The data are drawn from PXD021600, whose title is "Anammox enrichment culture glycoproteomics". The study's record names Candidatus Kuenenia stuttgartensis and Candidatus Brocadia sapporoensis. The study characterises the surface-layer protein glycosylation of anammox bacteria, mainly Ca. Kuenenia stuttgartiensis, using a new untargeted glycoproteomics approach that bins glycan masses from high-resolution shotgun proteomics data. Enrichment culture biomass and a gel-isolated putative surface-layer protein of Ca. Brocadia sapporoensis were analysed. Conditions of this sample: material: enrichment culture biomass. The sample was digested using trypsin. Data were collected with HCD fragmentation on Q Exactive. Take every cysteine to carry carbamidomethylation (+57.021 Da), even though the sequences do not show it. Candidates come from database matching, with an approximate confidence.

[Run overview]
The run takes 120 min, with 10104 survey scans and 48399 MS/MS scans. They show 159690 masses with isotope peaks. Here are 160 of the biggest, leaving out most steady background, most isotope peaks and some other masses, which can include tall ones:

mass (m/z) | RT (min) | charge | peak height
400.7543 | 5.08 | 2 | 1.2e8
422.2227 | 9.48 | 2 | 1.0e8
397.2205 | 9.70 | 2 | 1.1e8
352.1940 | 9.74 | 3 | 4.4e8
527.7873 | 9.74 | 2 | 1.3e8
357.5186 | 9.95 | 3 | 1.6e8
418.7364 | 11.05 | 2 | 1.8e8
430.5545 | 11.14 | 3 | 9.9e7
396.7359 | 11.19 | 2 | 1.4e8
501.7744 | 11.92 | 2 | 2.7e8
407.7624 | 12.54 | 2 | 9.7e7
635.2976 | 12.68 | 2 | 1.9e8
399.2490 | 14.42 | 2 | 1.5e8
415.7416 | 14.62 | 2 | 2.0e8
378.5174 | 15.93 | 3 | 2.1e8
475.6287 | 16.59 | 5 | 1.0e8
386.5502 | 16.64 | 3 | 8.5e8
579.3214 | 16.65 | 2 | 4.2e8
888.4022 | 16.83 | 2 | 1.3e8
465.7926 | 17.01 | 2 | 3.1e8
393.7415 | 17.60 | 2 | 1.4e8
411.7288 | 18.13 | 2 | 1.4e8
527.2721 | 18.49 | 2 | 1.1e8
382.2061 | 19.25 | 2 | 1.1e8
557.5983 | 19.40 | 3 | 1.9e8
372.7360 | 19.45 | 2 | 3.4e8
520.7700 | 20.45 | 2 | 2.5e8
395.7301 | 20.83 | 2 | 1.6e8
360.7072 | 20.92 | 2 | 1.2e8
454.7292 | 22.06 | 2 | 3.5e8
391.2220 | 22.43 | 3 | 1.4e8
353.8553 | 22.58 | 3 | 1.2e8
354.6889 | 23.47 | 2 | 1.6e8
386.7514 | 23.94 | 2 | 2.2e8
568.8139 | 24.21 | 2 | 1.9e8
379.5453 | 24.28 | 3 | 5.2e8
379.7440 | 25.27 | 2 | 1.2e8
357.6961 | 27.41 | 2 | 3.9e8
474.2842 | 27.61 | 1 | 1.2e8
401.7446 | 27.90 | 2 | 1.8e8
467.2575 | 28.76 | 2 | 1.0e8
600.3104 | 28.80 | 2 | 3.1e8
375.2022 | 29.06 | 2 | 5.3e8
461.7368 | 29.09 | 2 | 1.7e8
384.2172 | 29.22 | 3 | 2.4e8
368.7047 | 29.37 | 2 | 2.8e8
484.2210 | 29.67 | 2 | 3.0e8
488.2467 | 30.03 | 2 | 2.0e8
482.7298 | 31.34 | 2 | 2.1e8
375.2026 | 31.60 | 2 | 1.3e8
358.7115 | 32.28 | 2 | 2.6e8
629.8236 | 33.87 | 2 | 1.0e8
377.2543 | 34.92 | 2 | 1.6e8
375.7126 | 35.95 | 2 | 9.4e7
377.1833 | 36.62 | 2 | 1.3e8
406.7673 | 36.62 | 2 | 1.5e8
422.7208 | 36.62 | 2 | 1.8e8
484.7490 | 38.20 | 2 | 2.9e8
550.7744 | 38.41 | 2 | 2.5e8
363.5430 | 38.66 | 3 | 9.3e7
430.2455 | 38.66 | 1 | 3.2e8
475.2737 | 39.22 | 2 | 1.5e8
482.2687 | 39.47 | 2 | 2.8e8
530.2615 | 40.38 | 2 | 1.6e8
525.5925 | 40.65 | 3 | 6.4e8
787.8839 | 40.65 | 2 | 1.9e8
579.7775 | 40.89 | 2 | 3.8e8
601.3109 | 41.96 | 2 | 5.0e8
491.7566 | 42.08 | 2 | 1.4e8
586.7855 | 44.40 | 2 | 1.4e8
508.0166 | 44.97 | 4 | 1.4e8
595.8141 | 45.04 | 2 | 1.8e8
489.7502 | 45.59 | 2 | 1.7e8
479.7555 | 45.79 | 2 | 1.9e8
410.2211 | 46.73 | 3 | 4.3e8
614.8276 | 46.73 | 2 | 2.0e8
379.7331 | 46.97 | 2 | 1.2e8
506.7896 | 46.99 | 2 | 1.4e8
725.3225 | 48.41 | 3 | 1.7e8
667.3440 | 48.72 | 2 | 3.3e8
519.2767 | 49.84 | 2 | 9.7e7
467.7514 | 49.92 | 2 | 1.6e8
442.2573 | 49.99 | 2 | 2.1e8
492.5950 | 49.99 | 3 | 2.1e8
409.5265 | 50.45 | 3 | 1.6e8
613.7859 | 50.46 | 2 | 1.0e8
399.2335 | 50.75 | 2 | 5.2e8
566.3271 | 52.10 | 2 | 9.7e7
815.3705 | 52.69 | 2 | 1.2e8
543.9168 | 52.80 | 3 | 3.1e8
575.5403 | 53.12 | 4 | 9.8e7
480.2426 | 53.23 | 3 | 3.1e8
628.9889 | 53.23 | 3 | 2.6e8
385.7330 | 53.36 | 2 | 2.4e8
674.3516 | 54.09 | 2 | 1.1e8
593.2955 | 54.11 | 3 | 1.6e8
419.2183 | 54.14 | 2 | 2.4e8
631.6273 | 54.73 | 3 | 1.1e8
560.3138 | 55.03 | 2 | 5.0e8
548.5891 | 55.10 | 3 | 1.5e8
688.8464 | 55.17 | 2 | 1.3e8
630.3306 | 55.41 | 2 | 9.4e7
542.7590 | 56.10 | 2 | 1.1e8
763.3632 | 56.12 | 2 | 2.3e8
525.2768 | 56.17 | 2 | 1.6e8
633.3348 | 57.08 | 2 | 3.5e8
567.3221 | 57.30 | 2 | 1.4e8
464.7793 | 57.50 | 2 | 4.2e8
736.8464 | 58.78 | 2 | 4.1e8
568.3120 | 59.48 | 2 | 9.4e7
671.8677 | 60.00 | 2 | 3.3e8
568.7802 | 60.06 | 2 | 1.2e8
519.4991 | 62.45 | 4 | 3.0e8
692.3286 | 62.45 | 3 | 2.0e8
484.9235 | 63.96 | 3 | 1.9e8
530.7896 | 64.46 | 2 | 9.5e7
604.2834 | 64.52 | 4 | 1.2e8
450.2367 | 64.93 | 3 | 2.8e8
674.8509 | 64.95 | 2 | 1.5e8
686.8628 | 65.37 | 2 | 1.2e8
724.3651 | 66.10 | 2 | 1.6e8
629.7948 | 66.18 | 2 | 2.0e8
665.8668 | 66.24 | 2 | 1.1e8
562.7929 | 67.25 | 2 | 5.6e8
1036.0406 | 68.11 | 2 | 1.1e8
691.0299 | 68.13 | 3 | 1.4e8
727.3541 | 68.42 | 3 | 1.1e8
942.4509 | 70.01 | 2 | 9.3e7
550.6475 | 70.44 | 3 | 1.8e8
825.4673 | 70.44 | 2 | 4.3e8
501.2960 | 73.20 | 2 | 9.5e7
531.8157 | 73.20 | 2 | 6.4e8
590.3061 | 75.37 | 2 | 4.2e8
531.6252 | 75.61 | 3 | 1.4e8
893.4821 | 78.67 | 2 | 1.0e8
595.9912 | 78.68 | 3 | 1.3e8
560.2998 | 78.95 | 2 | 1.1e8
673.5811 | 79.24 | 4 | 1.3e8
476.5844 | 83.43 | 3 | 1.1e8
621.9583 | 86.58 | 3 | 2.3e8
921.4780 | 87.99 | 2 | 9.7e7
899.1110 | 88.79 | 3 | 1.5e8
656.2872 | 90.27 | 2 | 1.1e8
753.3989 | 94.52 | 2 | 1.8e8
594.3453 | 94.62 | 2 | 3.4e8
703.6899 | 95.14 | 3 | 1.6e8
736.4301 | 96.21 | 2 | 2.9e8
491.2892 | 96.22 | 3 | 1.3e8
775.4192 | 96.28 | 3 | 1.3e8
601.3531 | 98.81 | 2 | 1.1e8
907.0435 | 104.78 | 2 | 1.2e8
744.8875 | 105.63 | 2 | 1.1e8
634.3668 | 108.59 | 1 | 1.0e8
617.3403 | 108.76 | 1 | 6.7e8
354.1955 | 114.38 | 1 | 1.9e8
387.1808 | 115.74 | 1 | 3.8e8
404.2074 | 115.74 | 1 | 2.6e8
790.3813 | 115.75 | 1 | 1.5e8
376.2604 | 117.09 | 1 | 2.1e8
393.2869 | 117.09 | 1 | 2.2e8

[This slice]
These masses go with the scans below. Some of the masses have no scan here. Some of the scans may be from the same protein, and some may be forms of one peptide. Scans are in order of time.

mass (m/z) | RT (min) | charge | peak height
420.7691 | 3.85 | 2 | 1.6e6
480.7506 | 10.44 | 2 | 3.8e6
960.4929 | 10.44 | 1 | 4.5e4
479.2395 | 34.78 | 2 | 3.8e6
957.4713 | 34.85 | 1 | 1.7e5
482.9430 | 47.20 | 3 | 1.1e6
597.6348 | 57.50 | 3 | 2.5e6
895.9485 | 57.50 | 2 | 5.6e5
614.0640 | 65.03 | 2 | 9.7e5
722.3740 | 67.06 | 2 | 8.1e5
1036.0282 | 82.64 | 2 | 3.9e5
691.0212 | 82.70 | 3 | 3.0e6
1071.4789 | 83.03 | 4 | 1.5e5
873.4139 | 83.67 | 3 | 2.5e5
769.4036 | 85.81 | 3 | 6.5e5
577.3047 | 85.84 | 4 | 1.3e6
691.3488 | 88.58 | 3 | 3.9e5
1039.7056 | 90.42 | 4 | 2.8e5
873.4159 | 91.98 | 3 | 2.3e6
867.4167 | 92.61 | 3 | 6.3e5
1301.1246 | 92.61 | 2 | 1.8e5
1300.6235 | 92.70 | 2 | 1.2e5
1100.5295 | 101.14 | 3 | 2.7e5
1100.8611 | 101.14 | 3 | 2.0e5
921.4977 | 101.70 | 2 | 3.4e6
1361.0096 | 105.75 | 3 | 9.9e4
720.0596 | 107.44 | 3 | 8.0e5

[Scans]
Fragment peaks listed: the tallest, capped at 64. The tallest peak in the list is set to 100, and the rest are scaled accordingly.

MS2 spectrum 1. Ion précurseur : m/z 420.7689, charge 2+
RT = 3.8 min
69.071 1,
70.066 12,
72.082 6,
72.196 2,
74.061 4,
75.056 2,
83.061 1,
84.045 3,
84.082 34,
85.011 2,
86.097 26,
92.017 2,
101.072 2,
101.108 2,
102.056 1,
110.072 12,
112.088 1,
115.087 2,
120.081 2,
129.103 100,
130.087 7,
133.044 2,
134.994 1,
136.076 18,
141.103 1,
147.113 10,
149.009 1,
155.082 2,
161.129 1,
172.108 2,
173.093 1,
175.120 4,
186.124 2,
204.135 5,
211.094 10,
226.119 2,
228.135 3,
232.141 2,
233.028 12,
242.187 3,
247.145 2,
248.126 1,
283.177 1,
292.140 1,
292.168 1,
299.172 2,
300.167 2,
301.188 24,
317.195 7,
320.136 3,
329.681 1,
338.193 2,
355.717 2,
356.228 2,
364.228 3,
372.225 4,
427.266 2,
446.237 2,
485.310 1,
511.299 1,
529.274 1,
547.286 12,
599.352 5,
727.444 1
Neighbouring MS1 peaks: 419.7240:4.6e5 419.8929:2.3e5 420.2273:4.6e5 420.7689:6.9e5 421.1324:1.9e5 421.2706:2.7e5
Identified fragments: {"y1": 147.113, "y2": 204.135, "y3": 301.188, "y4": 372.225, "y5": 485.310, "y6": 599.352, "y7": 727.444, "y7^2+": 364.228, "b2": 242.187, "b3": 356.228, "y1-H2O": 129.103, "y1-NH3": 130.087, "y2-H2O": 186.124, "y3-H2O": 283.177, "y7-NH3^2+": 355.717, "int(APG)": 226.119, "int(NLA)": 299.172, "int(KNLA)": 427.266, "immonium P": 70.066, "immonium K-NH3": 84.082, "immonium L/I": 86.097, "immonium K": 101.108}
Hits:
* IKNLAPGK | 99%
Protein: Hypothetical cytochrome protein (KSMBR1_0333, Q1Q4U6, Kuenenia stuttgartiensis)

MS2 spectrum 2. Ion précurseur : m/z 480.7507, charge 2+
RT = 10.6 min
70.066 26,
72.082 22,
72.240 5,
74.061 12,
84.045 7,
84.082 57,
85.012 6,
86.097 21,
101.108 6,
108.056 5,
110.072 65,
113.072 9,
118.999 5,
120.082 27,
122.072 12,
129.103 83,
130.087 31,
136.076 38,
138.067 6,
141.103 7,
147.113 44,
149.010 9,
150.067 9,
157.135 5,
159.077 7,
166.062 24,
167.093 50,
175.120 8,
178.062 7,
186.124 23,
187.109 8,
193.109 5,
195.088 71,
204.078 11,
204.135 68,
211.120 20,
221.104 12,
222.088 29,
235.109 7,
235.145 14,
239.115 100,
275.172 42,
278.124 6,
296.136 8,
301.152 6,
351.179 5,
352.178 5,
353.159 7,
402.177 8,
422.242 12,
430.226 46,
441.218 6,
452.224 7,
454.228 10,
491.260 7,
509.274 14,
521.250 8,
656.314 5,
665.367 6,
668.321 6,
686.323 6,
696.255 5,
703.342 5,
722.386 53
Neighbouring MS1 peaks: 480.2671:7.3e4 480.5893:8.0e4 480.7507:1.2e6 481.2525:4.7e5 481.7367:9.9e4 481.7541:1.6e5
Identified fragments: {"y1": 147.113, "y2": 204.135, "y3": 275.172, "y4": 422.242, "y5": 509.274, "y7": 665.367, "y8": 722.386, "y9^2+": 430.226, "b2": 239.115, "b3": 296.136, "b4": 353.159, "b5": 452.224, "b7": 686.323, "y1-H2O": 129.103, "y1-NH3": 130.087, "y2-H2O": 186.124, "y2-NH3": 187.109, "y5-H2O": 491.260, "b2-H2O": 221.104, "b3-H2O": 278.124, "b6-H2O": 521.250, "b7-H2O": 668.321, "a1": 74.061, "a2": 211.120, "int(HG-CO)": 167.093, "int(HG)": 195.088, "int(SF)": 235.109, "int(GGVS)": 301.152, "int(HGGV)": 351.179, "immonium V": 72.082, "immonium K-NH3": 84.082, "immonium K": 101.108, "immonium H": 110.072, "immonium F": 120.082}
Hits:
* THGGVSFAGK | 99%
Protein: Hypothetical cytochrome protein (KSMBR1_0333, Q1Q4U6, Kuenenia stuttgartiensis)

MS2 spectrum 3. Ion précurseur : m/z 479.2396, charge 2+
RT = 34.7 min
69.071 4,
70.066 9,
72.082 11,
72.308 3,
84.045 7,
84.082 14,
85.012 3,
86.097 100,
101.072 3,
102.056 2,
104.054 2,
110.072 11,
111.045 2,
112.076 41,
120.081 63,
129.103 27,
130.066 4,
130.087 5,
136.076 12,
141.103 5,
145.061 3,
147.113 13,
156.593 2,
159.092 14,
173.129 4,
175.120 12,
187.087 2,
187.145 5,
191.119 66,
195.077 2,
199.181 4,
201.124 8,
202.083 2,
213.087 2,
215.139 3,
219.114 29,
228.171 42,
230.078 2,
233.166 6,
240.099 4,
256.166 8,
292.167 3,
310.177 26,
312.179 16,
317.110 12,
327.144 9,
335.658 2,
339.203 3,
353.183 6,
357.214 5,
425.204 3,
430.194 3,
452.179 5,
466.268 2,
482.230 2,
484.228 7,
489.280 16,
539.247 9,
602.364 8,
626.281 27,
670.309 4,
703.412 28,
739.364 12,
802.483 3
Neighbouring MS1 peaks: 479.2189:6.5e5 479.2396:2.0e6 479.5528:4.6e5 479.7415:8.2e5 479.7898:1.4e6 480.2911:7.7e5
Identified fragments: {"y1": 147.113, "y2": 310.177, "y3": 425.204, "y4": 482.230, "y5": 539.247, "y6": 626.281, "y7": 739.364, "b2": 219.114, "y1-H2O": 129.103, "y1-NH3": 130.087, "y2-H2O": 292.167, "a2": 191.119, "int(SG)": 145.061, "int(IS-CO)": 173.129, "int(IS)": 201.124, "int(SGG)": 202.083, "int(GGD)": 230.078, "int(SGGD)": 317.110, "immonium K-NH3": 84.082, "immonium L/I": 86.097, "immonium F": 120.081, "immonium Y": 136.076}
Hits:
* AFISGGDYK | 99%
Protein: Hypothetical cytochrome protein (KSMBR1_0333, Q1Q4U6, Kuenenia stuttgartiensis)

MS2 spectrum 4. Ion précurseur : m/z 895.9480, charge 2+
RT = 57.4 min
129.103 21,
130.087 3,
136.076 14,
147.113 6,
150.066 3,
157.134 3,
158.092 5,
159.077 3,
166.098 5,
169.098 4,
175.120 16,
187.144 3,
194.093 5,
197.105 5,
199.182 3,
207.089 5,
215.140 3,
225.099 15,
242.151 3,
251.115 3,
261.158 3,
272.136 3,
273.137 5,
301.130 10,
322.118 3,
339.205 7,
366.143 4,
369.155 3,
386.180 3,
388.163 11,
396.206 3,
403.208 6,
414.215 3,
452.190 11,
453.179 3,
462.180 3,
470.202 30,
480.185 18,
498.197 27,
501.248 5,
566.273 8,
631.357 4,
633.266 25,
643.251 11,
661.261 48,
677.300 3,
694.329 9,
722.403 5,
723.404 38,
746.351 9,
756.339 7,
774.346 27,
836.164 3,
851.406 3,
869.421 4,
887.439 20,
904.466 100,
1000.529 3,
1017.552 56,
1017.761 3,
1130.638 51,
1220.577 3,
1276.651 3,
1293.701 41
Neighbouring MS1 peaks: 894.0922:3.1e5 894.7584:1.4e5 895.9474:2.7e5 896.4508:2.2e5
Identified fragments: {"y1": 175.120, "y3": 403.208, "y4": 566.273, "y5": 694.329, "y7": 904.466, "y8": 1017.552, "y9": 1130.638, "y10": 1293.701, "b2": 159.077, "b5": 498.197, "b6": 661.261, "b7": 774.346, "y1-NH3": 158.092, "y2-NH3": 272.136, "y3-NH3": 386.180, "y5-NH3": 677.300, "y8-NH3": 1000.529, "b5-H2O": 480.185, "b6-H2O": 643.251, "b7-H2O": 756.339, "b8-H2O": 869.421, "a5": 470.202, "a6": 633.266, "a7": 746.351, "int(SH-CO)": 197.105, "int(SH-H2O)": 207.089, "int(SH)": 225.099, "int(IQ)": 242.151, "int(HY-CO)": 273.137, "int(HY)": 301.130, "int(PIQ)": 339.205, "int(SHY)": 388.163, "int(HYI)": 414.215, "int(SHYI)": 501.248, "immonium Y": 136.076}
Hits:
* TGDSHYILPIQYNNR | 99%
Protein: Hypothetical cytochrome protein (KSMBR1_0333, Q1Q4U6, Kuenenia stuttgartiensis)

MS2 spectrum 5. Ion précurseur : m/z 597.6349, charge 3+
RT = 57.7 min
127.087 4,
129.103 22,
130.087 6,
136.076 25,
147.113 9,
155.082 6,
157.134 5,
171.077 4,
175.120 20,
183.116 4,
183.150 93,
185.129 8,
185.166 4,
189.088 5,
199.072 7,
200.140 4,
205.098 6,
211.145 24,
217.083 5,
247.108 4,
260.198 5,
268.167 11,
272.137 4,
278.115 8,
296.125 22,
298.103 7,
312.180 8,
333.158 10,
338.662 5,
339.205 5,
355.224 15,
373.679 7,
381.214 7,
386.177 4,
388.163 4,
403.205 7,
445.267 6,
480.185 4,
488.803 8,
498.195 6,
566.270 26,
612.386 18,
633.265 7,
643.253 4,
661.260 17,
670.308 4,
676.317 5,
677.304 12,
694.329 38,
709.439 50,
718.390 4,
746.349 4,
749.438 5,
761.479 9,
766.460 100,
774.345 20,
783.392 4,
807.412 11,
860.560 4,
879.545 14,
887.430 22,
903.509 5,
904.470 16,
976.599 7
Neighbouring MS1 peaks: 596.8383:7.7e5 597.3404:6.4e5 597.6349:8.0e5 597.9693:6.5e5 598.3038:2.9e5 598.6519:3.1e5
Same neutral mass as scan 4, in a different charge state and at about the same time. The peaks in common include that scan's b5, b6, b7, y1, y3, y4, y5 and y7.
Identified fragments: {"y1": 175.120, "y3": 403.205, "y4": 566.270, "y5": 694.329, "y6": 807.412, "y7": 904.470, "b5": 498.195, "b6": 661.260, "b7": 774.345, "b8": 887.430, "y2-NH3": 272.137, "y3-NH3": 386.177, "y5-NH3": 677.304, "b5-H2O": 480.185, "b6-H2O": 643.253, "a6": 633.265, "a7": 746.349, "int(PIQ)": 339.205, "int(SHY)": 388.163, "immonium Y": 136.076}
Hits:
* TGDSHYILPIQYNNR | 98%
Protein: Hypothetical cytochrome protein (KSMBR1_0333, Q1Q4U6, Kuenenia stuttgartiensis)
Probably mixed in: ESPIGPPINIR (2+, m/z 596.84): b2 217.083, y5 612.386, y6 709.439, y7 766.460, y8 879.545, y9 976.599

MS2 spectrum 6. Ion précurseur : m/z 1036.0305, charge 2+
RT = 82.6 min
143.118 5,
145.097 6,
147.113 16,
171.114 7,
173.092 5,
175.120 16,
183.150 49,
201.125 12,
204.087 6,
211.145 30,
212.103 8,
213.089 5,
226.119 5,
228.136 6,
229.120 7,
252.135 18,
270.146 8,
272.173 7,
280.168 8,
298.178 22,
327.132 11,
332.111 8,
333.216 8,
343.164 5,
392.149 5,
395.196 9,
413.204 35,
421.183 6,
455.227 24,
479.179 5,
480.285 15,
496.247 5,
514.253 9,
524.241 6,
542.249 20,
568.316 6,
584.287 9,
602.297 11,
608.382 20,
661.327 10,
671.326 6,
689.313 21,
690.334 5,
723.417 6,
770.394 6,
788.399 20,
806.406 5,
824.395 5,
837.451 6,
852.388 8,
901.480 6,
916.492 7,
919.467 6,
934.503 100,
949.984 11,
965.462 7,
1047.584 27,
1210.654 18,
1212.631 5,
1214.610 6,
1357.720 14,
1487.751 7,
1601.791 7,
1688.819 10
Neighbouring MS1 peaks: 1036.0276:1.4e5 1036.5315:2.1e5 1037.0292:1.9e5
Identified fragments: {"y1": 147.113, "y3": 333.216, "y4": 480.285, "y5": 608.382, "y7": 837.451, "y8": 934.503, "y9": 1047.584, "y10": 1210.654, "y11": 1357.720, "y13": 1601.791, "y14": 1688.819, "y16^2+": 949.984, "b2": 173.092, "b3": 270.146, "y8-H2O": 916.492, "b3-H2O": 252.135, "a2": 145.097, "int(PLS-H2O)": 280.168, "int(PLS)": 298.178, "int(PND)": 327.132, "int(SDE)": 332.111, "int(DEF)": 392.149, "int(PLSD)": 413.204, "int(PNDK)": 455.227, "int(SDEF)": 479.179, "int(PLSDE)": 542.249, "int(PNDKF)": 602.297, "int(PLSDEF)": 689.313}
Hits:
* ATPLSDEFYLPNDKFSVK | 99%
Protein: Hypothetical cytochrome protein (KSMBR1_0333, Q1Q4U6, Kuenenia stuttgartiensis)

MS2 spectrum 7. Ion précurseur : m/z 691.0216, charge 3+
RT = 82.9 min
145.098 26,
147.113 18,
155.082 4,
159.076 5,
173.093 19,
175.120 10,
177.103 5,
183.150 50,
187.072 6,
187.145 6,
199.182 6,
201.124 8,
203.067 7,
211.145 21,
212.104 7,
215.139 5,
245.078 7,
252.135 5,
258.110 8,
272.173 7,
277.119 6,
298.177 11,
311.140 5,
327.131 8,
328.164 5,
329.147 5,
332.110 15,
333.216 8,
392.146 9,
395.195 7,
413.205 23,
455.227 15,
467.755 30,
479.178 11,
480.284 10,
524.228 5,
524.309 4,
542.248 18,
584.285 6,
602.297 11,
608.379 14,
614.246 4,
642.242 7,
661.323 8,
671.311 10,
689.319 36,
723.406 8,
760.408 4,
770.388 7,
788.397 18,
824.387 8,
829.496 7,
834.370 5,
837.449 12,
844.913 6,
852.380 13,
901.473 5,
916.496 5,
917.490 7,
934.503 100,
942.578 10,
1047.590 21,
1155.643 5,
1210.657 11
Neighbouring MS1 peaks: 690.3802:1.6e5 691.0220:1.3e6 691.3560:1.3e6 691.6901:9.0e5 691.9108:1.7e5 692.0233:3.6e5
The same neutral mass as scan 6, at another charge and at about the same time. Recurring here: that scan's y1, y3, y4, y5, y7, y8, y9 and y10.
Identified fragments: {"y1": 147.113, "y3": 333.216, "y4": 480.284, "y5": 608.379, "y6": 723.406, "y7": 837.449, "y8": 934.503, "y8^2+": 467.755, "y9": 1047.590, "y10": 1210.657, "y14^2+": 844.913, "b2": 173.093, "y8-H2O": 916.496, "b2-H2O": 155.082, "b3-H2O": 252.135, "a2": 145.098, "int(PLS)": 298.177, "int(PND)": 327.131, "int(SDE)": 332.110, "int(DEF)": 392.146, "int(PLSD)": 413.205, "int(PNDK)": 455.227, "int(SDEF)": 479.178, "int(PLSDE)": 542.248, "int(PNDKF)": 602.297, "int(PLSDEF)": 689.319}
Hits:
* ATPLSDEFYLPNDKFSVK | 99%
Protein: Hypothetical cytochrome protein (KSMBR1_0333, Q1Q4U6, Kuenenia stuttgartiensis)

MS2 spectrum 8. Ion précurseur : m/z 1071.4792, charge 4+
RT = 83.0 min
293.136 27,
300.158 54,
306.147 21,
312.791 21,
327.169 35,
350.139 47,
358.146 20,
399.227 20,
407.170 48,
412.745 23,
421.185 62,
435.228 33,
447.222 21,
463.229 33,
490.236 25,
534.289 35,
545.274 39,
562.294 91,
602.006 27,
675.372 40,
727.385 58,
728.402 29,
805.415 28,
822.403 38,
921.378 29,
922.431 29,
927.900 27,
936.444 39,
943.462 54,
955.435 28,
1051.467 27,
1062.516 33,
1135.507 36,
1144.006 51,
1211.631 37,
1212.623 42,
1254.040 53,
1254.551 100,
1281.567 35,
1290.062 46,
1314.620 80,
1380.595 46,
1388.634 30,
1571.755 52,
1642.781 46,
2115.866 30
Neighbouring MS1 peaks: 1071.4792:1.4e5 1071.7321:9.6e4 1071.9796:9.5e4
Identified fragments: {"y6": 727.385, "y8": 943.462, "y12": 1314.620, "y15": 1571.755, "y16": 1642.781, "y18^2+": 936.444, "y21^2+": 1144.006, "y23^2+": 1254.040, "y26^2+": 1388.634, "b4": 399.227, "b5": 562.294, "b6": 675.372, "y8-H2O^2+": 463.229, "y18-NH3^2+": 927.900, "y21-NH3^2+": 1135.507, "int(LAD)": 300.158, "int(PTAG)": 327.169, "int(ADY)": 350.139, "int(PTAGY)": 490.236, "y23^2+ isotope": 1254.551}
Hits:
* VLADYIEETDADGNPTAGYWNDNDAGSLGENASENNHSKK at M+1 | 70%
* VLADYIEETDADGNPTAGYWN(+0.98)DNDAGSLGENASENNHSKK | 10%
The 1 Da shift has two readings: isotope or deamidation.
Protein: Hypothetical cytochrome protein (KSMBR1_0333, Q1Q4U6, Kuenenia stuttgartiensis), if the peptide is right

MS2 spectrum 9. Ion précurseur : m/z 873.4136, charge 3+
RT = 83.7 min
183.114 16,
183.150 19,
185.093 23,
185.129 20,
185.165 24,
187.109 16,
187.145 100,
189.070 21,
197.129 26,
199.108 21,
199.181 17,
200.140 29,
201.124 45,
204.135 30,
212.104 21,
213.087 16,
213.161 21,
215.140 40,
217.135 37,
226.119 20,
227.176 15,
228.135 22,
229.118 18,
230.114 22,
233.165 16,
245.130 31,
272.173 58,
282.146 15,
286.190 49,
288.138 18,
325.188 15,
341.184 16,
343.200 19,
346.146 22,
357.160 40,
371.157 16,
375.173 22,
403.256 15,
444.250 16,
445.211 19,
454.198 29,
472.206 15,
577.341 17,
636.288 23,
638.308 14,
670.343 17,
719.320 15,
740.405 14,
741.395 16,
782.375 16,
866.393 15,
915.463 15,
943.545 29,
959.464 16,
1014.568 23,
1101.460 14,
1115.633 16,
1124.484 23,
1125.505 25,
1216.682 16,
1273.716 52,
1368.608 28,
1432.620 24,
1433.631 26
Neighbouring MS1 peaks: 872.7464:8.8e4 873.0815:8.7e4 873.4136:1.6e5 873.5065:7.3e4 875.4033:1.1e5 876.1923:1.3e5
Identified fragments: {"y2": 204.135, "y6": 636.288, "y10": 1101.460, "y13": 1432.620, "b2": 215.140, "b3": 343.200, "b4": 444.250, "b9": 915.463, "y2-NH3": 187.109, "y8-CH4SO": 866.393, "y13-CH4SO": 1368.608, "b2-H2O": 197.129, "b3-H2O": 325.188, "a2": 187.145, "int(PASD)": 371.157, "int(PASDT)": 472.206, "y13 isotope": 1433.631}
Hits:
* TIQTPASDTVVAPFSGNFM(+15.99)TTDDGK at M+2 | 80%
Protein: Hypothetical cytochrome protein (KSMBR1_0333, Q1Q4U6, Kuenenia stuttgartiensis), if the peptide is right

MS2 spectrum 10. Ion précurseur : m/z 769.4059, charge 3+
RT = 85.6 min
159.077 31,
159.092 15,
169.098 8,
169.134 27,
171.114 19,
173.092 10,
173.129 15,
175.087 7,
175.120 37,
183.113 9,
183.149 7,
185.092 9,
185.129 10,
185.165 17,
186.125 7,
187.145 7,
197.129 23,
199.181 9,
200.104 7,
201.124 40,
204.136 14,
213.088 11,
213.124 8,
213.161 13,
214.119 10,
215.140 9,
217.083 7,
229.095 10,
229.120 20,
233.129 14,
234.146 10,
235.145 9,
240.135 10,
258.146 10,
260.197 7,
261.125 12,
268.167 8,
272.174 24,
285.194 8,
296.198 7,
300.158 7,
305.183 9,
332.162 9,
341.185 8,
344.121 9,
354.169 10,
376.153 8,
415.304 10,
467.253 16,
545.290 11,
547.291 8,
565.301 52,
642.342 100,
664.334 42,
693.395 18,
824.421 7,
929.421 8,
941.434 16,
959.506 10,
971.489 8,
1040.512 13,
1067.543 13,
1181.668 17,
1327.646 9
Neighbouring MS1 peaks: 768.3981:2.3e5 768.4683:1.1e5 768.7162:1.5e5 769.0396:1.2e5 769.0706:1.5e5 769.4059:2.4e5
Identified fragments: {"y2": 234.146, "y3": 305.183, "y5": 565.301, "y6": 693.395, "y10": 1181.668, "b2": 159.077, "b3": 258.146, "y5-H2O": 547.291, "b3-H2O": 240.135}
Hits:
* SAVNNDISSHVFDIIKPYASK at M+1 | 85%
Protein: Hypothetical cytochrome protein (KSMBR1_0333, Q1Q4U6, Kuenenia stuttgartiensis)

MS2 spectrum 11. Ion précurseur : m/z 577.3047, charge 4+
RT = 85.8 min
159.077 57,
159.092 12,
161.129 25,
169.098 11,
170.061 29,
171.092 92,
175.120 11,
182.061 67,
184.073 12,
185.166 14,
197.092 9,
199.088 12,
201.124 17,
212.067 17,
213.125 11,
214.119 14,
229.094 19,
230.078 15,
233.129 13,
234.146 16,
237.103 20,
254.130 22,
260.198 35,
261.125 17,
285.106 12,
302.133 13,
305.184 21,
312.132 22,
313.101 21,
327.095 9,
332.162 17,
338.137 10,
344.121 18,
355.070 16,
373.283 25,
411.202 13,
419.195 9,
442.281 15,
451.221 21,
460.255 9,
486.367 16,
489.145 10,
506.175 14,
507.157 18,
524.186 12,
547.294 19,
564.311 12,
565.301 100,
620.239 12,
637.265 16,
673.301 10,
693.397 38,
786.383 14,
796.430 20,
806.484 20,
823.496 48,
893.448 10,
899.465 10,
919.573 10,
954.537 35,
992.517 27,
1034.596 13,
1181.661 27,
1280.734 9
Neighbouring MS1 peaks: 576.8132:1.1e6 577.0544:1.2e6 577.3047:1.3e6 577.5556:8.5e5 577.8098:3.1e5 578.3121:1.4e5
Identified fragments: {"y2": 234.146, "y3": 305.184, "y5": 565.301, "y6": 693.397, "y7": 806.484, "y8": 919.573, "y9": 1034.596, "y10": 1181.661, "y11": 1280.734, "y14^2+": 796.430, "b2": 159.077, "y4-NH3": 451.221, "y5-H2O": 547.294, "int(SSH)": 312.132, "int(PYA)": 332.162, "int(NND)": 344.121, "int(SSHV)": 411.202, "int(PYAS)": 419.195, "int(KPYA)": 460.255}
Hits:
* SAVNNDISSHVFDIIKPYASK at M+1 | 95%
Protein: Hypothetical cytochrome protein (KSMBR1_0333, Q1Q4U6, Kuenenia stuttgartiensis)

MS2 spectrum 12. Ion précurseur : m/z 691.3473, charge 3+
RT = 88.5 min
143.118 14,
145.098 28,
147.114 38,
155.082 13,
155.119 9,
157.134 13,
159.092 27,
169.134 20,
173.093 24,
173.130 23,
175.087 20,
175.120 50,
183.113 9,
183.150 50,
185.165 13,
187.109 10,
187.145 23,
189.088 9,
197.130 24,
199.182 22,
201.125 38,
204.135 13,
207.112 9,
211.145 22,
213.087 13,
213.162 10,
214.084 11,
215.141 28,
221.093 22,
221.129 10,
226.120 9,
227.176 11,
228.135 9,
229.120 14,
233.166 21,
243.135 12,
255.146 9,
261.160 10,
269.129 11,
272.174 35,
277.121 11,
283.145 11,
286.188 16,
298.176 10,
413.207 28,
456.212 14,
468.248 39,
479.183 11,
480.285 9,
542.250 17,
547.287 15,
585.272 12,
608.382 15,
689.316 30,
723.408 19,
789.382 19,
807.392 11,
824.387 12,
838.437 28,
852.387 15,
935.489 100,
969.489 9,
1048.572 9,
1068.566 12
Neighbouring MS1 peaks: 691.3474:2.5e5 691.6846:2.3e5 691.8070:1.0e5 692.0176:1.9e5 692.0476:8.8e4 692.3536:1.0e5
Relative to scan 6, this peptide measures about 0.97 Da heavier. Recurring here: that scan's b2, y1, y4 and y5. Moved by the same mass: scan 6's y7 to 838.437, y8 to 935.489, y9 to 1048.572.
Identified fragments: {"y1": 147.114, "y4": 480.285, "y5": 608.382, "y6": 723.408, "y7": 838.437, "y8": 935.489, "y8^2+": 468.248, "y9": 1048.572, "b2": 173.093, "b2-H2O": 155.082, "a2": 145.098, "int(PLS)": 298.176, "int(PLSD)": 413.207, "int(PN(+0.98)DK)": 456.212, "int(SDEF)": 479.183, "int(PLSDE)": 542.250, "int(PLSDEF)": 689.316}
Hits:
* ATPLSDEFYLPN(+0.98)DKFSVK | 90%
Protein: Hypothetical cytochrome protein (KSMBR1_0333, Q1Q4U6, Kuenenia stuttgartiensis)

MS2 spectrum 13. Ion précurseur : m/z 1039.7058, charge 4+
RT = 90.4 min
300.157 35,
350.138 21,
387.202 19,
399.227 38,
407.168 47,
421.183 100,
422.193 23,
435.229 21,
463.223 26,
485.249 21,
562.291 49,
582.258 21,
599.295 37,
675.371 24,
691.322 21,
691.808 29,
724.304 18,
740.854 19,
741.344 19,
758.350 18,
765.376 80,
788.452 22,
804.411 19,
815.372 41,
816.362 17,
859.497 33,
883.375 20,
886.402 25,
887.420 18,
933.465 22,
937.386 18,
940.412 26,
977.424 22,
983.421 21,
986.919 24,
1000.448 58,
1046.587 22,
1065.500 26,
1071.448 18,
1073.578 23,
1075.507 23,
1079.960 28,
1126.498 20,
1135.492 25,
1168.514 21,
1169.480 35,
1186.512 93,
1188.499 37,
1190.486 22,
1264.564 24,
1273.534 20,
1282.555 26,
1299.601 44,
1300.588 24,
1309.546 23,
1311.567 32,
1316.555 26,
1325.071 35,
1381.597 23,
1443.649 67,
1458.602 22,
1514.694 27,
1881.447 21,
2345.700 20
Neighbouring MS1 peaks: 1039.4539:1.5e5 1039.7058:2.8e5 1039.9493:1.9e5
Identified fragments: {"y4": 485.249, "y5": 599.295, "y7": 815.372, "y8": 886.402, "y9": 1000.448, "y11": 1186.512, "y12": 1299.601, "y14": 1443.649, "y15": 1514.694, "y19^2+": 986.919, "y20^2+": 1079.960, "y25^3+": 883.375, "y26^2+": 1381.597, "y27^3+": 940.412, "b4": 399.227, "b5": 562.291, "b6": 675.371, "b7": 804.411, "b8": 933.465, "y5-NH3": 582.258, "y9-NH3": 983.421, "y11-H2O": 1168.514, "y11-NH3": 1169.480, "y12-NH3": 1282.555, "y20-NH3^2+": 1071.448, "y28-H2O^2+": 1458.602, "int(LAD)": 300.157, "int(ADY)": 350.138, "int(LADY)": 463.223}
Hits:
* VLADYIEETDADGNPTAGYWNDNDAGSLGENASENNHSK at M+2 | 95%
Protein: Hypothetical cytochrome protein (KSMBR1_0333, Q1Q4U6, Kuenenia stuttgartiensis)

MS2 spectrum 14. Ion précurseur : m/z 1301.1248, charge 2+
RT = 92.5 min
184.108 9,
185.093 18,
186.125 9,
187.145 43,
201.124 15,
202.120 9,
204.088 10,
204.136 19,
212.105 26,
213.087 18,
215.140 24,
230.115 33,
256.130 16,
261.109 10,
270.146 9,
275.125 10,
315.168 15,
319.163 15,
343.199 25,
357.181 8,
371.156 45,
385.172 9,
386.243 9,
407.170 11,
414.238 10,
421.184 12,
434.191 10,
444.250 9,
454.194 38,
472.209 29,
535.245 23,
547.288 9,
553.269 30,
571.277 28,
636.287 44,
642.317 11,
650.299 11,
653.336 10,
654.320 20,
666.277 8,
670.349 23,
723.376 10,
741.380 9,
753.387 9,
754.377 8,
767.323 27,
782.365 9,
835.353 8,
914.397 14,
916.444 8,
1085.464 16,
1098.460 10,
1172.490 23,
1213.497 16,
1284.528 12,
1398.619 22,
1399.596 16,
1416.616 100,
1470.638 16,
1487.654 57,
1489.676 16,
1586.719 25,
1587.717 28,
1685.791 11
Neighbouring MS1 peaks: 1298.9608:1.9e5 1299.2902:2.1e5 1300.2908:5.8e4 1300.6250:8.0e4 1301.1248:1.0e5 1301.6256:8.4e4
Identified fragments: {"y2": 204.136, "y3": 319.163, "y4": 434.191, "y6": 636.287, "y7": 767.323, "y8": 914.397, "y10": 1085.464, "y11": 1172.490, "y13": 1416.616, "y14": 1487.654, "y15": 1586.719, "y16": 1685.791, "b2": 215.140, "b3": 343.199, "b4": 444.250, "y2-H2O": 186.125, "y13-H2O": 1398.619, "y13-NH3": 1399.596, "y14-NH3": 1470.638, "a2": 187.145, "int(TV)": 201.124, "int(QT-CO)": 202.120, "int(QT-H2O)": 212.105, "int(QT)": 230.115, "int(PAS)": 256.130, "int(TPA)": 270.146, "int(TPAS)": 357.181, "int(PASD)": 371.156, "int(PASDT)": 472.209, "int(PASDTV)": 571.277, "int(PFSGNF)": 650.299, "y15 isotope": 1587.717}
Hits:
* TIQTPASDTVVAPFSGNFMTTDDGK at M+1 | 99%
Protein: Hypothetical cytochrome protein (KSMBR1_0333, Q1Q4U6, Kuenenia stuttgartiensis)

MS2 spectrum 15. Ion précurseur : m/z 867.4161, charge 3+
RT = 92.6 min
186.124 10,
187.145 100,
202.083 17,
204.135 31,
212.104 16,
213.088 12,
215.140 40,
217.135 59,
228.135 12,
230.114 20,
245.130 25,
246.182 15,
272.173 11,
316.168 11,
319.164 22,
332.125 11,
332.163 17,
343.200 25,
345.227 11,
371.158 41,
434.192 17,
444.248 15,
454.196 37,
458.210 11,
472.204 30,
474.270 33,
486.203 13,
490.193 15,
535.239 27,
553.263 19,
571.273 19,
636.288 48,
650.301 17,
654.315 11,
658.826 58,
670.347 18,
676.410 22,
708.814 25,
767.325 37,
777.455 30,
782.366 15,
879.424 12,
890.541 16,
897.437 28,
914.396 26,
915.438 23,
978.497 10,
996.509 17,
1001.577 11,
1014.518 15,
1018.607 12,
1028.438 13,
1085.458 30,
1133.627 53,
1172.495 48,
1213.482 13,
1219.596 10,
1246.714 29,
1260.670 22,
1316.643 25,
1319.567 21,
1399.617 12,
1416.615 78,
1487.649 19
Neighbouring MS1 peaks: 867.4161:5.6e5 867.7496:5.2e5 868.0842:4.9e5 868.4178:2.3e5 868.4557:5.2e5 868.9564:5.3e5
Identified fragments: {"y2": 204.135, "y3": 319.164, "y4": 434.192, "y5": 535.239, "y6": 636.288, "y7": 767.325, "y8": 914.396, "y9": 1028.438, "y10": 1085.458, "y11": 1172.495, "y12": 1319.567, "y13": 1416.615, "y13^2+": 708.814, "y14": 1487.649, "b2": 215.140, "b3": 343.200, "b4": 444.248, "b9": 915.438, "b10": 1014.518, "y2-H2O": 186.124, "b9-H2O": 897.437, "b10-H2O": 996.509, "a2": 187.145, "int(QT-H2O)": 212.104, "int(PF-CO)": 217.135, "int(QT)": 230.114, "int(PF)": 245.130, "int(APF)": 316.168, "int(PFS)": 332.163, "int(PASD)": 371.158, "int(PASDT)": 472.204, "int(PASDTV)": 571.273, "int(PFSGNF)": 650.301}
Hits:
* TIQTPASDTVVAPFSGNFMTTDDGK | 99%
Protein: Hypothetical cytochrome protein (KSMBR1_0333, Q1Q4U6, Kuenenia stuttgartiensis)

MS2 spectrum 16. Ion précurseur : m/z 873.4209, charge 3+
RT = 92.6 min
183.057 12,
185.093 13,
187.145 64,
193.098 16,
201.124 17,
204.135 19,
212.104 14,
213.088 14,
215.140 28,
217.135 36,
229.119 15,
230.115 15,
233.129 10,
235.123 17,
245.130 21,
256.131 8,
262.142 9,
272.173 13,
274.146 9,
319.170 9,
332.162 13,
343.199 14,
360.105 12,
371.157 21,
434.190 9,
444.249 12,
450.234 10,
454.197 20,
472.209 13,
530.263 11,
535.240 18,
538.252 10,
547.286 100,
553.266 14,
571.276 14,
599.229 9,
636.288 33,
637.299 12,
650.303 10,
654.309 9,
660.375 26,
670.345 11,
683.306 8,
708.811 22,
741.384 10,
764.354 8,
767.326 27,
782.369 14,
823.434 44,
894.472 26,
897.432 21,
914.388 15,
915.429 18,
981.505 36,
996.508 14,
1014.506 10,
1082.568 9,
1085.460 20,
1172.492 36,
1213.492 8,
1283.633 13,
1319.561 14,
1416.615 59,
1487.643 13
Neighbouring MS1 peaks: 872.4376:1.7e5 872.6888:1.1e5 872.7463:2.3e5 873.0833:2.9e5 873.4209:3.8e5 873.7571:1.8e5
Identified fragments: {"y2": 204.135, "y4": 434.190, "y5": 535.240, "y6": 636.288, "y7": 767.326, "y8": 914.388, "y10": 1085.460, "y11": 1172.492, "y12": 1319.561, "y13": 1416.615, "y13^2+": 708.811, "y14": 1487.643, "b2": 215.140, "b3": 343.199, "b4": 444.249, "a2": 187.145, "int(PFS)": 332.162}
Hits:
* TIQTP(+15.99)ASDTVVAPFSGNFMTTDDGK at M+2 | 80%
* TIQTPASDTVVAP(+15.99)FSGNFMTTDDGK at M+2 | 20%
The fragments leave the site open.
Protein: Hypothetical cytochrome protein (KSMBR1_0333, Q1Q4U6, Kuenenia stuttgartiensis)

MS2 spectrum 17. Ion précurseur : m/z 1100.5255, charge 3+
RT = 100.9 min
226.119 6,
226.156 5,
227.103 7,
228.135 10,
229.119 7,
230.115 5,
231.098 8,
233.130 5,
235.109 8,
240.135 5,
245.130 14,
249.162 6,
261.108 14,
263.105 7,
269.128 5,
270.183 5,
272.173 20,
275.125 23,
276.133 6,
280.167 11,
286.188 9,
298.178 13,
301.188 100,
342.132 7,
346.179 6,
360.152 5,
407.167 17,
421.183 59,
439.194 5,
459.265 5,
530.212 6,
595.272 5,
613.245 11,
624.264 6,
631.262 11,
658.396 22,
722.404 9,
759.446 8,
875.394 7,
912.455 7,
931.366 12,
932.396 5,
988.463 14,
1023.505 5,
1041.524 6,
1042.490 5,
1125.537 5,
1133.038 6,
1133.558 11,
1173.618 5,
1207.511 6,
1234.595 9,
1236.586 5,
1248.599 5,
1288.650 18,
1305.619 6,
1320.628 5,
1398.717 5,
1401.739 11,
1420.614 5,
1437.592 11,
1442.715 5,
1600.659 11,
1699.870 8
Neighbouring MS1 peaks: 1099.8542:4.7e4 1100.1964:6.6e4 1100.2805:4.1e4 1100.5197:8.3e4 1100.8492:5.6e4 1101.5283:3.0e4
Identified fragments: {"y3": 301.188, "y6": 658.396, "y7": 759.446, "y11": 1173.618, "y12": 1288.650, "y13": 1401.739, "b9": 931.366, "b11": 1207.511, "b13": 1437.592, "b14": 1600.659, "b2-NH3": 226.119, "int(PSI-H2O)": 280.167, "int(PSI)": 298.178, "int(TPF)": 346.179, "int(ITPF)": 459.265}
Hits:
* NKDGENSADFETEYPSIIN(+0.98)GDEITPFIPGK at M+1 | 90%
Protein: Hypothetical cytochrome protein (KSMBR1_0333, Q1Q4U6, Kuenenia stuttgartiensis)

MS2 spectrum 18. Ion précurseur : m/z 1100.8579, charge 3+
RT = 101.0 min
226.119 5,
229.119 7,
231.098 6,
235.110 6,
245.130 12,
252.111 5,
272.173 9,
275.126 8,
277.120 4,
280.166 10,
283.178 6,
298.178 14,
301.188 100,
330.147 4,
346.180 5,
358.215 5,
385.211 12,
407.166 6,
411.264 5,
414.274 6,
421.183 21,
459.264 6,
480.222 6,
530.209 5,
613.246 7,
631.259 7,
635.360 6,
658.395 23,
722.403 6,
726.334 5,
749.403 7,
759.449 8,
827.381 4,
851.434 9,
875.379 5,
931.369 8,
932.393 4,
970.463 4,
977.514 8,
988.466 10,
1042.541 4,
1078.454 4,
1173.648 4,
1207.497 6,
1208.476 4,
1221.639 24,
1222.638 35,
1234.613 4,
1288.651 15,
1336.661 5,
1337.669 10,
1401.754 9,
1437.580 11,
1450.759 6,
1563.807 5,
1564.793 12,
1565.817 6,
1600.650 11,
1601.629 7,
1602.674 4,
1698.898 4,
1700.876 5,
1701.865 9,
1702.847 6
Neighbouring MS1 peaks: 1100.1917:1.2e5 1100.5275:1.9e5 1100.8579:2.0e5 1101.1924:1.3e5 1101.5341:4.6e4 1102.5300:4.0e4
Identified fragments: {"y3": 301.188, "y4": 414.274, "y6": 658.395, "y7": 759.449, "y12": 1288.651, "y13": 1401.754, "y16": 1698.898, "b9": 931.369, "b10": 1078.454, "b11": 1207.497, "b13": 1437.580, "b14": 1600.650, "y3-H2O": 283.178, "y14-NH3^2+": 749.403, "b2-NH3": 226.119, "int(PSI-H2O)": 280.166, "int(PSI)": 298.178, "int(TPF)": 346.180, "int(PFI)": 358.215, "int(PSII)": 411.264, "int(ITPF)": 459.264}
Hits:
* NKDGENSADFETEYPSIIN(+0.98)GDEITPFIPGK at M+2 | 90%
Protein: Hypothetical cytochrome protein (KSMBR1_0333, Q1Q4U6, Kuenenia stuttgartiensis)

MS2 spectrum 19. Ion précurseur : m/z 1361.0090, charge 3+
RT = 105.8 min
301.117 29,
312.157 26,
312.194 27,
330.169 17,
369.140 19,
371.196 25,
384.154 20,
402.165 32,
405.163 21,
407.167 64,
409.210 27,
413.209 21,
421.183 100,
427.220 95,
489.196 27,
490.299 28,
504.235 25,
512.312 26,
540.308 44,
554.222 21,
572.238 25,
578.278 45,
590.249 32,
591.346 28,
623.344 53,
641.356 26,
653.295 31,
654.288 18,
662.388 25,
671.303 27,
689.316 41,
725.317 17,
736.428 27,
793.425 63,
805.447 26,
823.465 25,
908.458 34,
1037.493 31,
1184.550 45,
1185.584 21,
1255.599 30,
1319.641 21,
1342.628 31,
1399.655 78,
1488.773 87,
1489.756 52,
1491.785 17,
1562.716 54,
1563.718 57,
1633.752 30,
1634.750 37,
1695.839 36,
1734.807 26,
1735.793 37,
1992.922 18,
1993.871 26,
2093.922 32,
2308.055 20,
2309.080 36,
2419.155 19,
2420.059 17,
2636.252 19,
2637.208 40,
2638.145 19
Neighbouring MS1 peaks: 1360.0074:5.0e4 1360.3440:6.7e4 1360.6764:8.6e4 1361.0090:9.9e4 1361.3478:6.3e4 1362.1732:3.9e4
Identified fragments: {"y4": 490.299, "y5": 591.346, "y6": 662.388, "y7": 793.425, "y8": 908.458, "y9": 1037.493, "y10": 1184.550, "y11": 1255.599, "y12": 1342.628, "y13": 1399.655, "y14": 1562.716, "y15": 1633.752, "y16": 1734.807, "y18": 1992.922, "y19": 2093.922, "y21": 2308.055, "y24": 2636.252, "b5": 504.235, "b7": 689.316, "b4-H2O": 371.196, "b7-H2O": 671.303, "int(DGQ)": 301.117, "int(LTD-H2O)": 312.157, "int(PLT)": 312.194, "int(LTD)": 330.169, "int(TDGQ)": 402.165, "int(TSTD)": 405.163, "int(PLTD)": 427.220, "int(PLTDIT)": 641.356, "y14 isotope": 1563.718, "y15 isotope": 1634.750}
Hits:
* VTSTDGQPLTDITISIQTLTEETAYGSAFEDMATTNKK at M+3 | 85%
* VTSTDGQPLTDITISIQ(+0.98)TLTEETAYGSAFEDMATTNKK at M+2 | 15%
The 1 Da shift has two readings: isotope or deamidation.
Protein: Hypothetical cytochrome protein (KSMBR1_0333, Q1Q4U6, Kuenenia stuttgartiensis)

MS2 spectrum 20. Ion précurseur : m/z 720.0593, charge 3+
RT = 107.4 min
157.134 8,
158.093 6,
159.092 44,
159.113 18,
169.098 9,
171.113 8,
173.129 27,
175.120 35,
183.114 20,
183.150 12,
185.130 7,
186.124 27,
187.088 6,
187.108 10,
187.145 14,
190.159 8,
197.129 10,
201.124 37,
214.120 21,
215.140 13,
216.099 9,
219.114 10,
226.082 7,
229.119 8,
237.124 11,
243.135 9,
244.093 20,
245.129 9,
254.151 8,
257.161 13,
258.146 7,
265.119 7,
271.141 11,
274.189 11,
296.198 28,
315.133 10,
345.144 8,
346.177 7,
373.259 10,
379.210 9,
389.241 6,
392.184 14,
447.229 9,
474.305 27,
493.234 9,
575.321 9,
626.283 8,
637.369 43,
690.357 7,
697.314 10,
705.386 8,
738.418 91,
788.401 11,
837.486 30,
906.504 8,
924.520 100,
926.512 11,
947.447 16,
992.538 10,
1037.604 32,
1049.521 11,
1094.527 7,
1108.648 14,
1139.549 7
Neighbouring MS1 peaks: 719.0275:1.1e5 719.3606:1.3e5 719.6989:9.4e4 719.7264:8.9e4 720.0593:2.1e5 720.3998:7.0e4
Identified fragments: {"y1": 175.120, "y2": 274.189, "y3": 373.259, "y4": 474.305, "y5": 637.369, "y6": 738.418, "y7": 837.486, "y8": 924.520, "y9": 1037.604, "y10": 1108.648, "b2": 201.124, "b6": 705.386, "b9": 1049.521, "y1-NH3": 158.093, "y2-NH3": 257.161, "y8-H2O": 906.504, "b2-H2O": 183.114, "b3-H2O": 296.198, "a2": 173.129, "int(AI-CO)": 157.134, "int(SV-CO)": 159.113, "int(SV-H2O)": 169.098, "int(AI)": 185.130, "int(SV)": 187.108, "int(TL-CO)": 187.145, "int(TL-H2O)": 197.129, "int(TL)": 215.140, "int(TN)": 216.099, "int(NE-H2O)": 226.082, "int(DL)": 229.119, "int(TY-CO)": 237.124, "int(NE)": 244.093, "int(TY)": 265.119, "int(NEA)": 315.133, "int(TNE)": 345.144, "int(LYD)": 392.184, "int(TLYD)": 493.234}
Hits:
* VTLYDLTNEAISVTYTVVR at M+1 | 99%
Protein: Hypothetical cytochrome protein (KSMBR1_0333, Q1Q4U6, Kuenenia stuttgartiensis)

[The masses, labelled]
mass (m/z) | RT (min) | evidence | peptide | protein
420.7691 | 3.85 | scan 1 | IKNLAPGK | Hypothetical cytochrome protein (Q1Q4U6)
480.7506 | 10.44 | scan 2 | THGGVSFAGK | Hypothetical cytochrome protein (Q1Q4U6)
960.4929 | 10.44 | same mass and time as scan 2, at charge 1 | THGGVSFAGK | Hypothetical cytochrome protein (Q1Q4U6)
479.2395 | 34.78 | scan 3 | AFISGGDYK | Hypothetical cytochrome protein (Q1Q4U6)
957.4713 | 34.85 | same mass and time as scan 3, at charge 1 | AFISGGDYK | Hypothetical cytochrome protein (Q1Q4U6)
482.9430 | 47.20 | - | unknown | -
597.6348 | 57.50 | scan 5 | TGDSHYILPIQYNNR | Hypothetical cytochrome protein (Q1Q4U6)
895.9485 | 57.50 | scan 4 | TGDSHYILPIQYNNR | Hypothetical cytochrome protein (Q1Q4U6)
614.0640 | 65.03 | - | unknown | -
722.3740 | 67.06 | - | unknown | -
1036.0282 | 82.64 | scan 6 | ATPLSDEFYLPNDKFSVK | Hypothetical cytochrome protein (Q1Q4U6)
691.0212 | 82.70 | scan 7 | ATPLSDEFYLPNDKFSVK | Hypothetical cytochrome protein (Q1Q4U6)
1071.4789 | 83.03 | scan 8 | VLADYIEETDADGNPTAGYWNDNDAGSLGENASENNHSKK at M+1 (uncertain) | Hypothetical cytochrome protein (Q1Q4U6), if the peptide is right
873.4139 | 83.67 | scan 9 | TIQTPASDTVVAPFSGNFM(+15.99)TTDDGK at M+2 (uncertain) | Hypothetical cytochrome protein (Q1Q4U6), if the peptide is right
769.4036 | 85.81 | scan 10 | SAVNNDISSHVFDIIKPYASK at M+1 | Hypothetical cytochrome protein (Q1Q4U6)
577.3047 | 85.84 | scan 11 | SAVNNDISSHVFDIIKPYASK at M+1 | Hypothetical cytochrome protein (Q1Q4U6)
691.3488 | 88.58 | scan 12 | ATPLSDEFYLPN(+0.98)DKFSVK | Hypothetical cytochrome protein (Q1Q4U6)
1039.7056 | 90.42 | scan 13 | VLADYIEETDADGNPTAGYWNDNDAGSLGENASENNHSK at M+2 | Hypothetical cytochrome protein (Q1Q4U6)
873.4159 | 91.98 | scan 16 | TIQTP(+15.99)ASDTVVAPFSGNFMTTDDGK at M+2 (site uncertain) | Hypothetical cytochrome protein (Q1Q4U6)
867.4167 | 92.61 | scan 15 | TIQTPASDTVVAPFSGNFMTTDDGK | Hypothetical cytochrome protein (Q1Q4U6)
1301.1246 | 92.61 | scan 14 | TIQTPASDTVVAPFSGNFMTTDDGK at M+1 | Hypothetical cytochrome protein (Q1Q4U6)
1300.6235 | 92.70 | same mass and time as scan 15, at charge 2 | TIQTPASDTVVAPFSGNFMTTDDGK | Hypothetical cytochrome protein (Q1Q4U6)
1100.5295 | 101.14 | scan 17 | NKDGENSADFETEYPSIIN(+0.98)GDEITPFIPGK at M+1 | Hypothetical cytochrome protein (Q1Q4U6)
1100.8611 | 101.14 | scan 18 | NKDGENSADFETEYPSIIN(+0.98)GDEITPFIPGK at M+2 | Hypothetical cytochrome protein (Q1Q4U6)
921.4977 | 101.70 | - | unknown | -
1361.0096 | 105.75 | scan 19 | VTSTDGQPLTDITISIQTLTEETAYGSAFEDMATTNKK at M+3 | Hypothetical cytochrome protein (Q1Q4U6)
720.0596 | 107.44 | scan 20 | VTLYDLTNEAISVTYTVVR at M+1 | Hypothetical cytochrome protein (Q1Q4U6)

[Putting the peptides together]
- Scans 1, 2, 3, 4, 5, 6, 7, 10, 11, 12, 13, 14, 15, 16, 17, 18, 19 and 20: 11 peptides of Hypothetical cytochrome protein (KSMBR1_0333, Q1Q4U6, Kuenenia stuttgartiensis). These scans cover residues 64-101, 106-113, 118-135, 182-206, 211-248, 255-269, 388-456 and 552-572 of its 617 residues. Scans 8 and 9 may belong here too.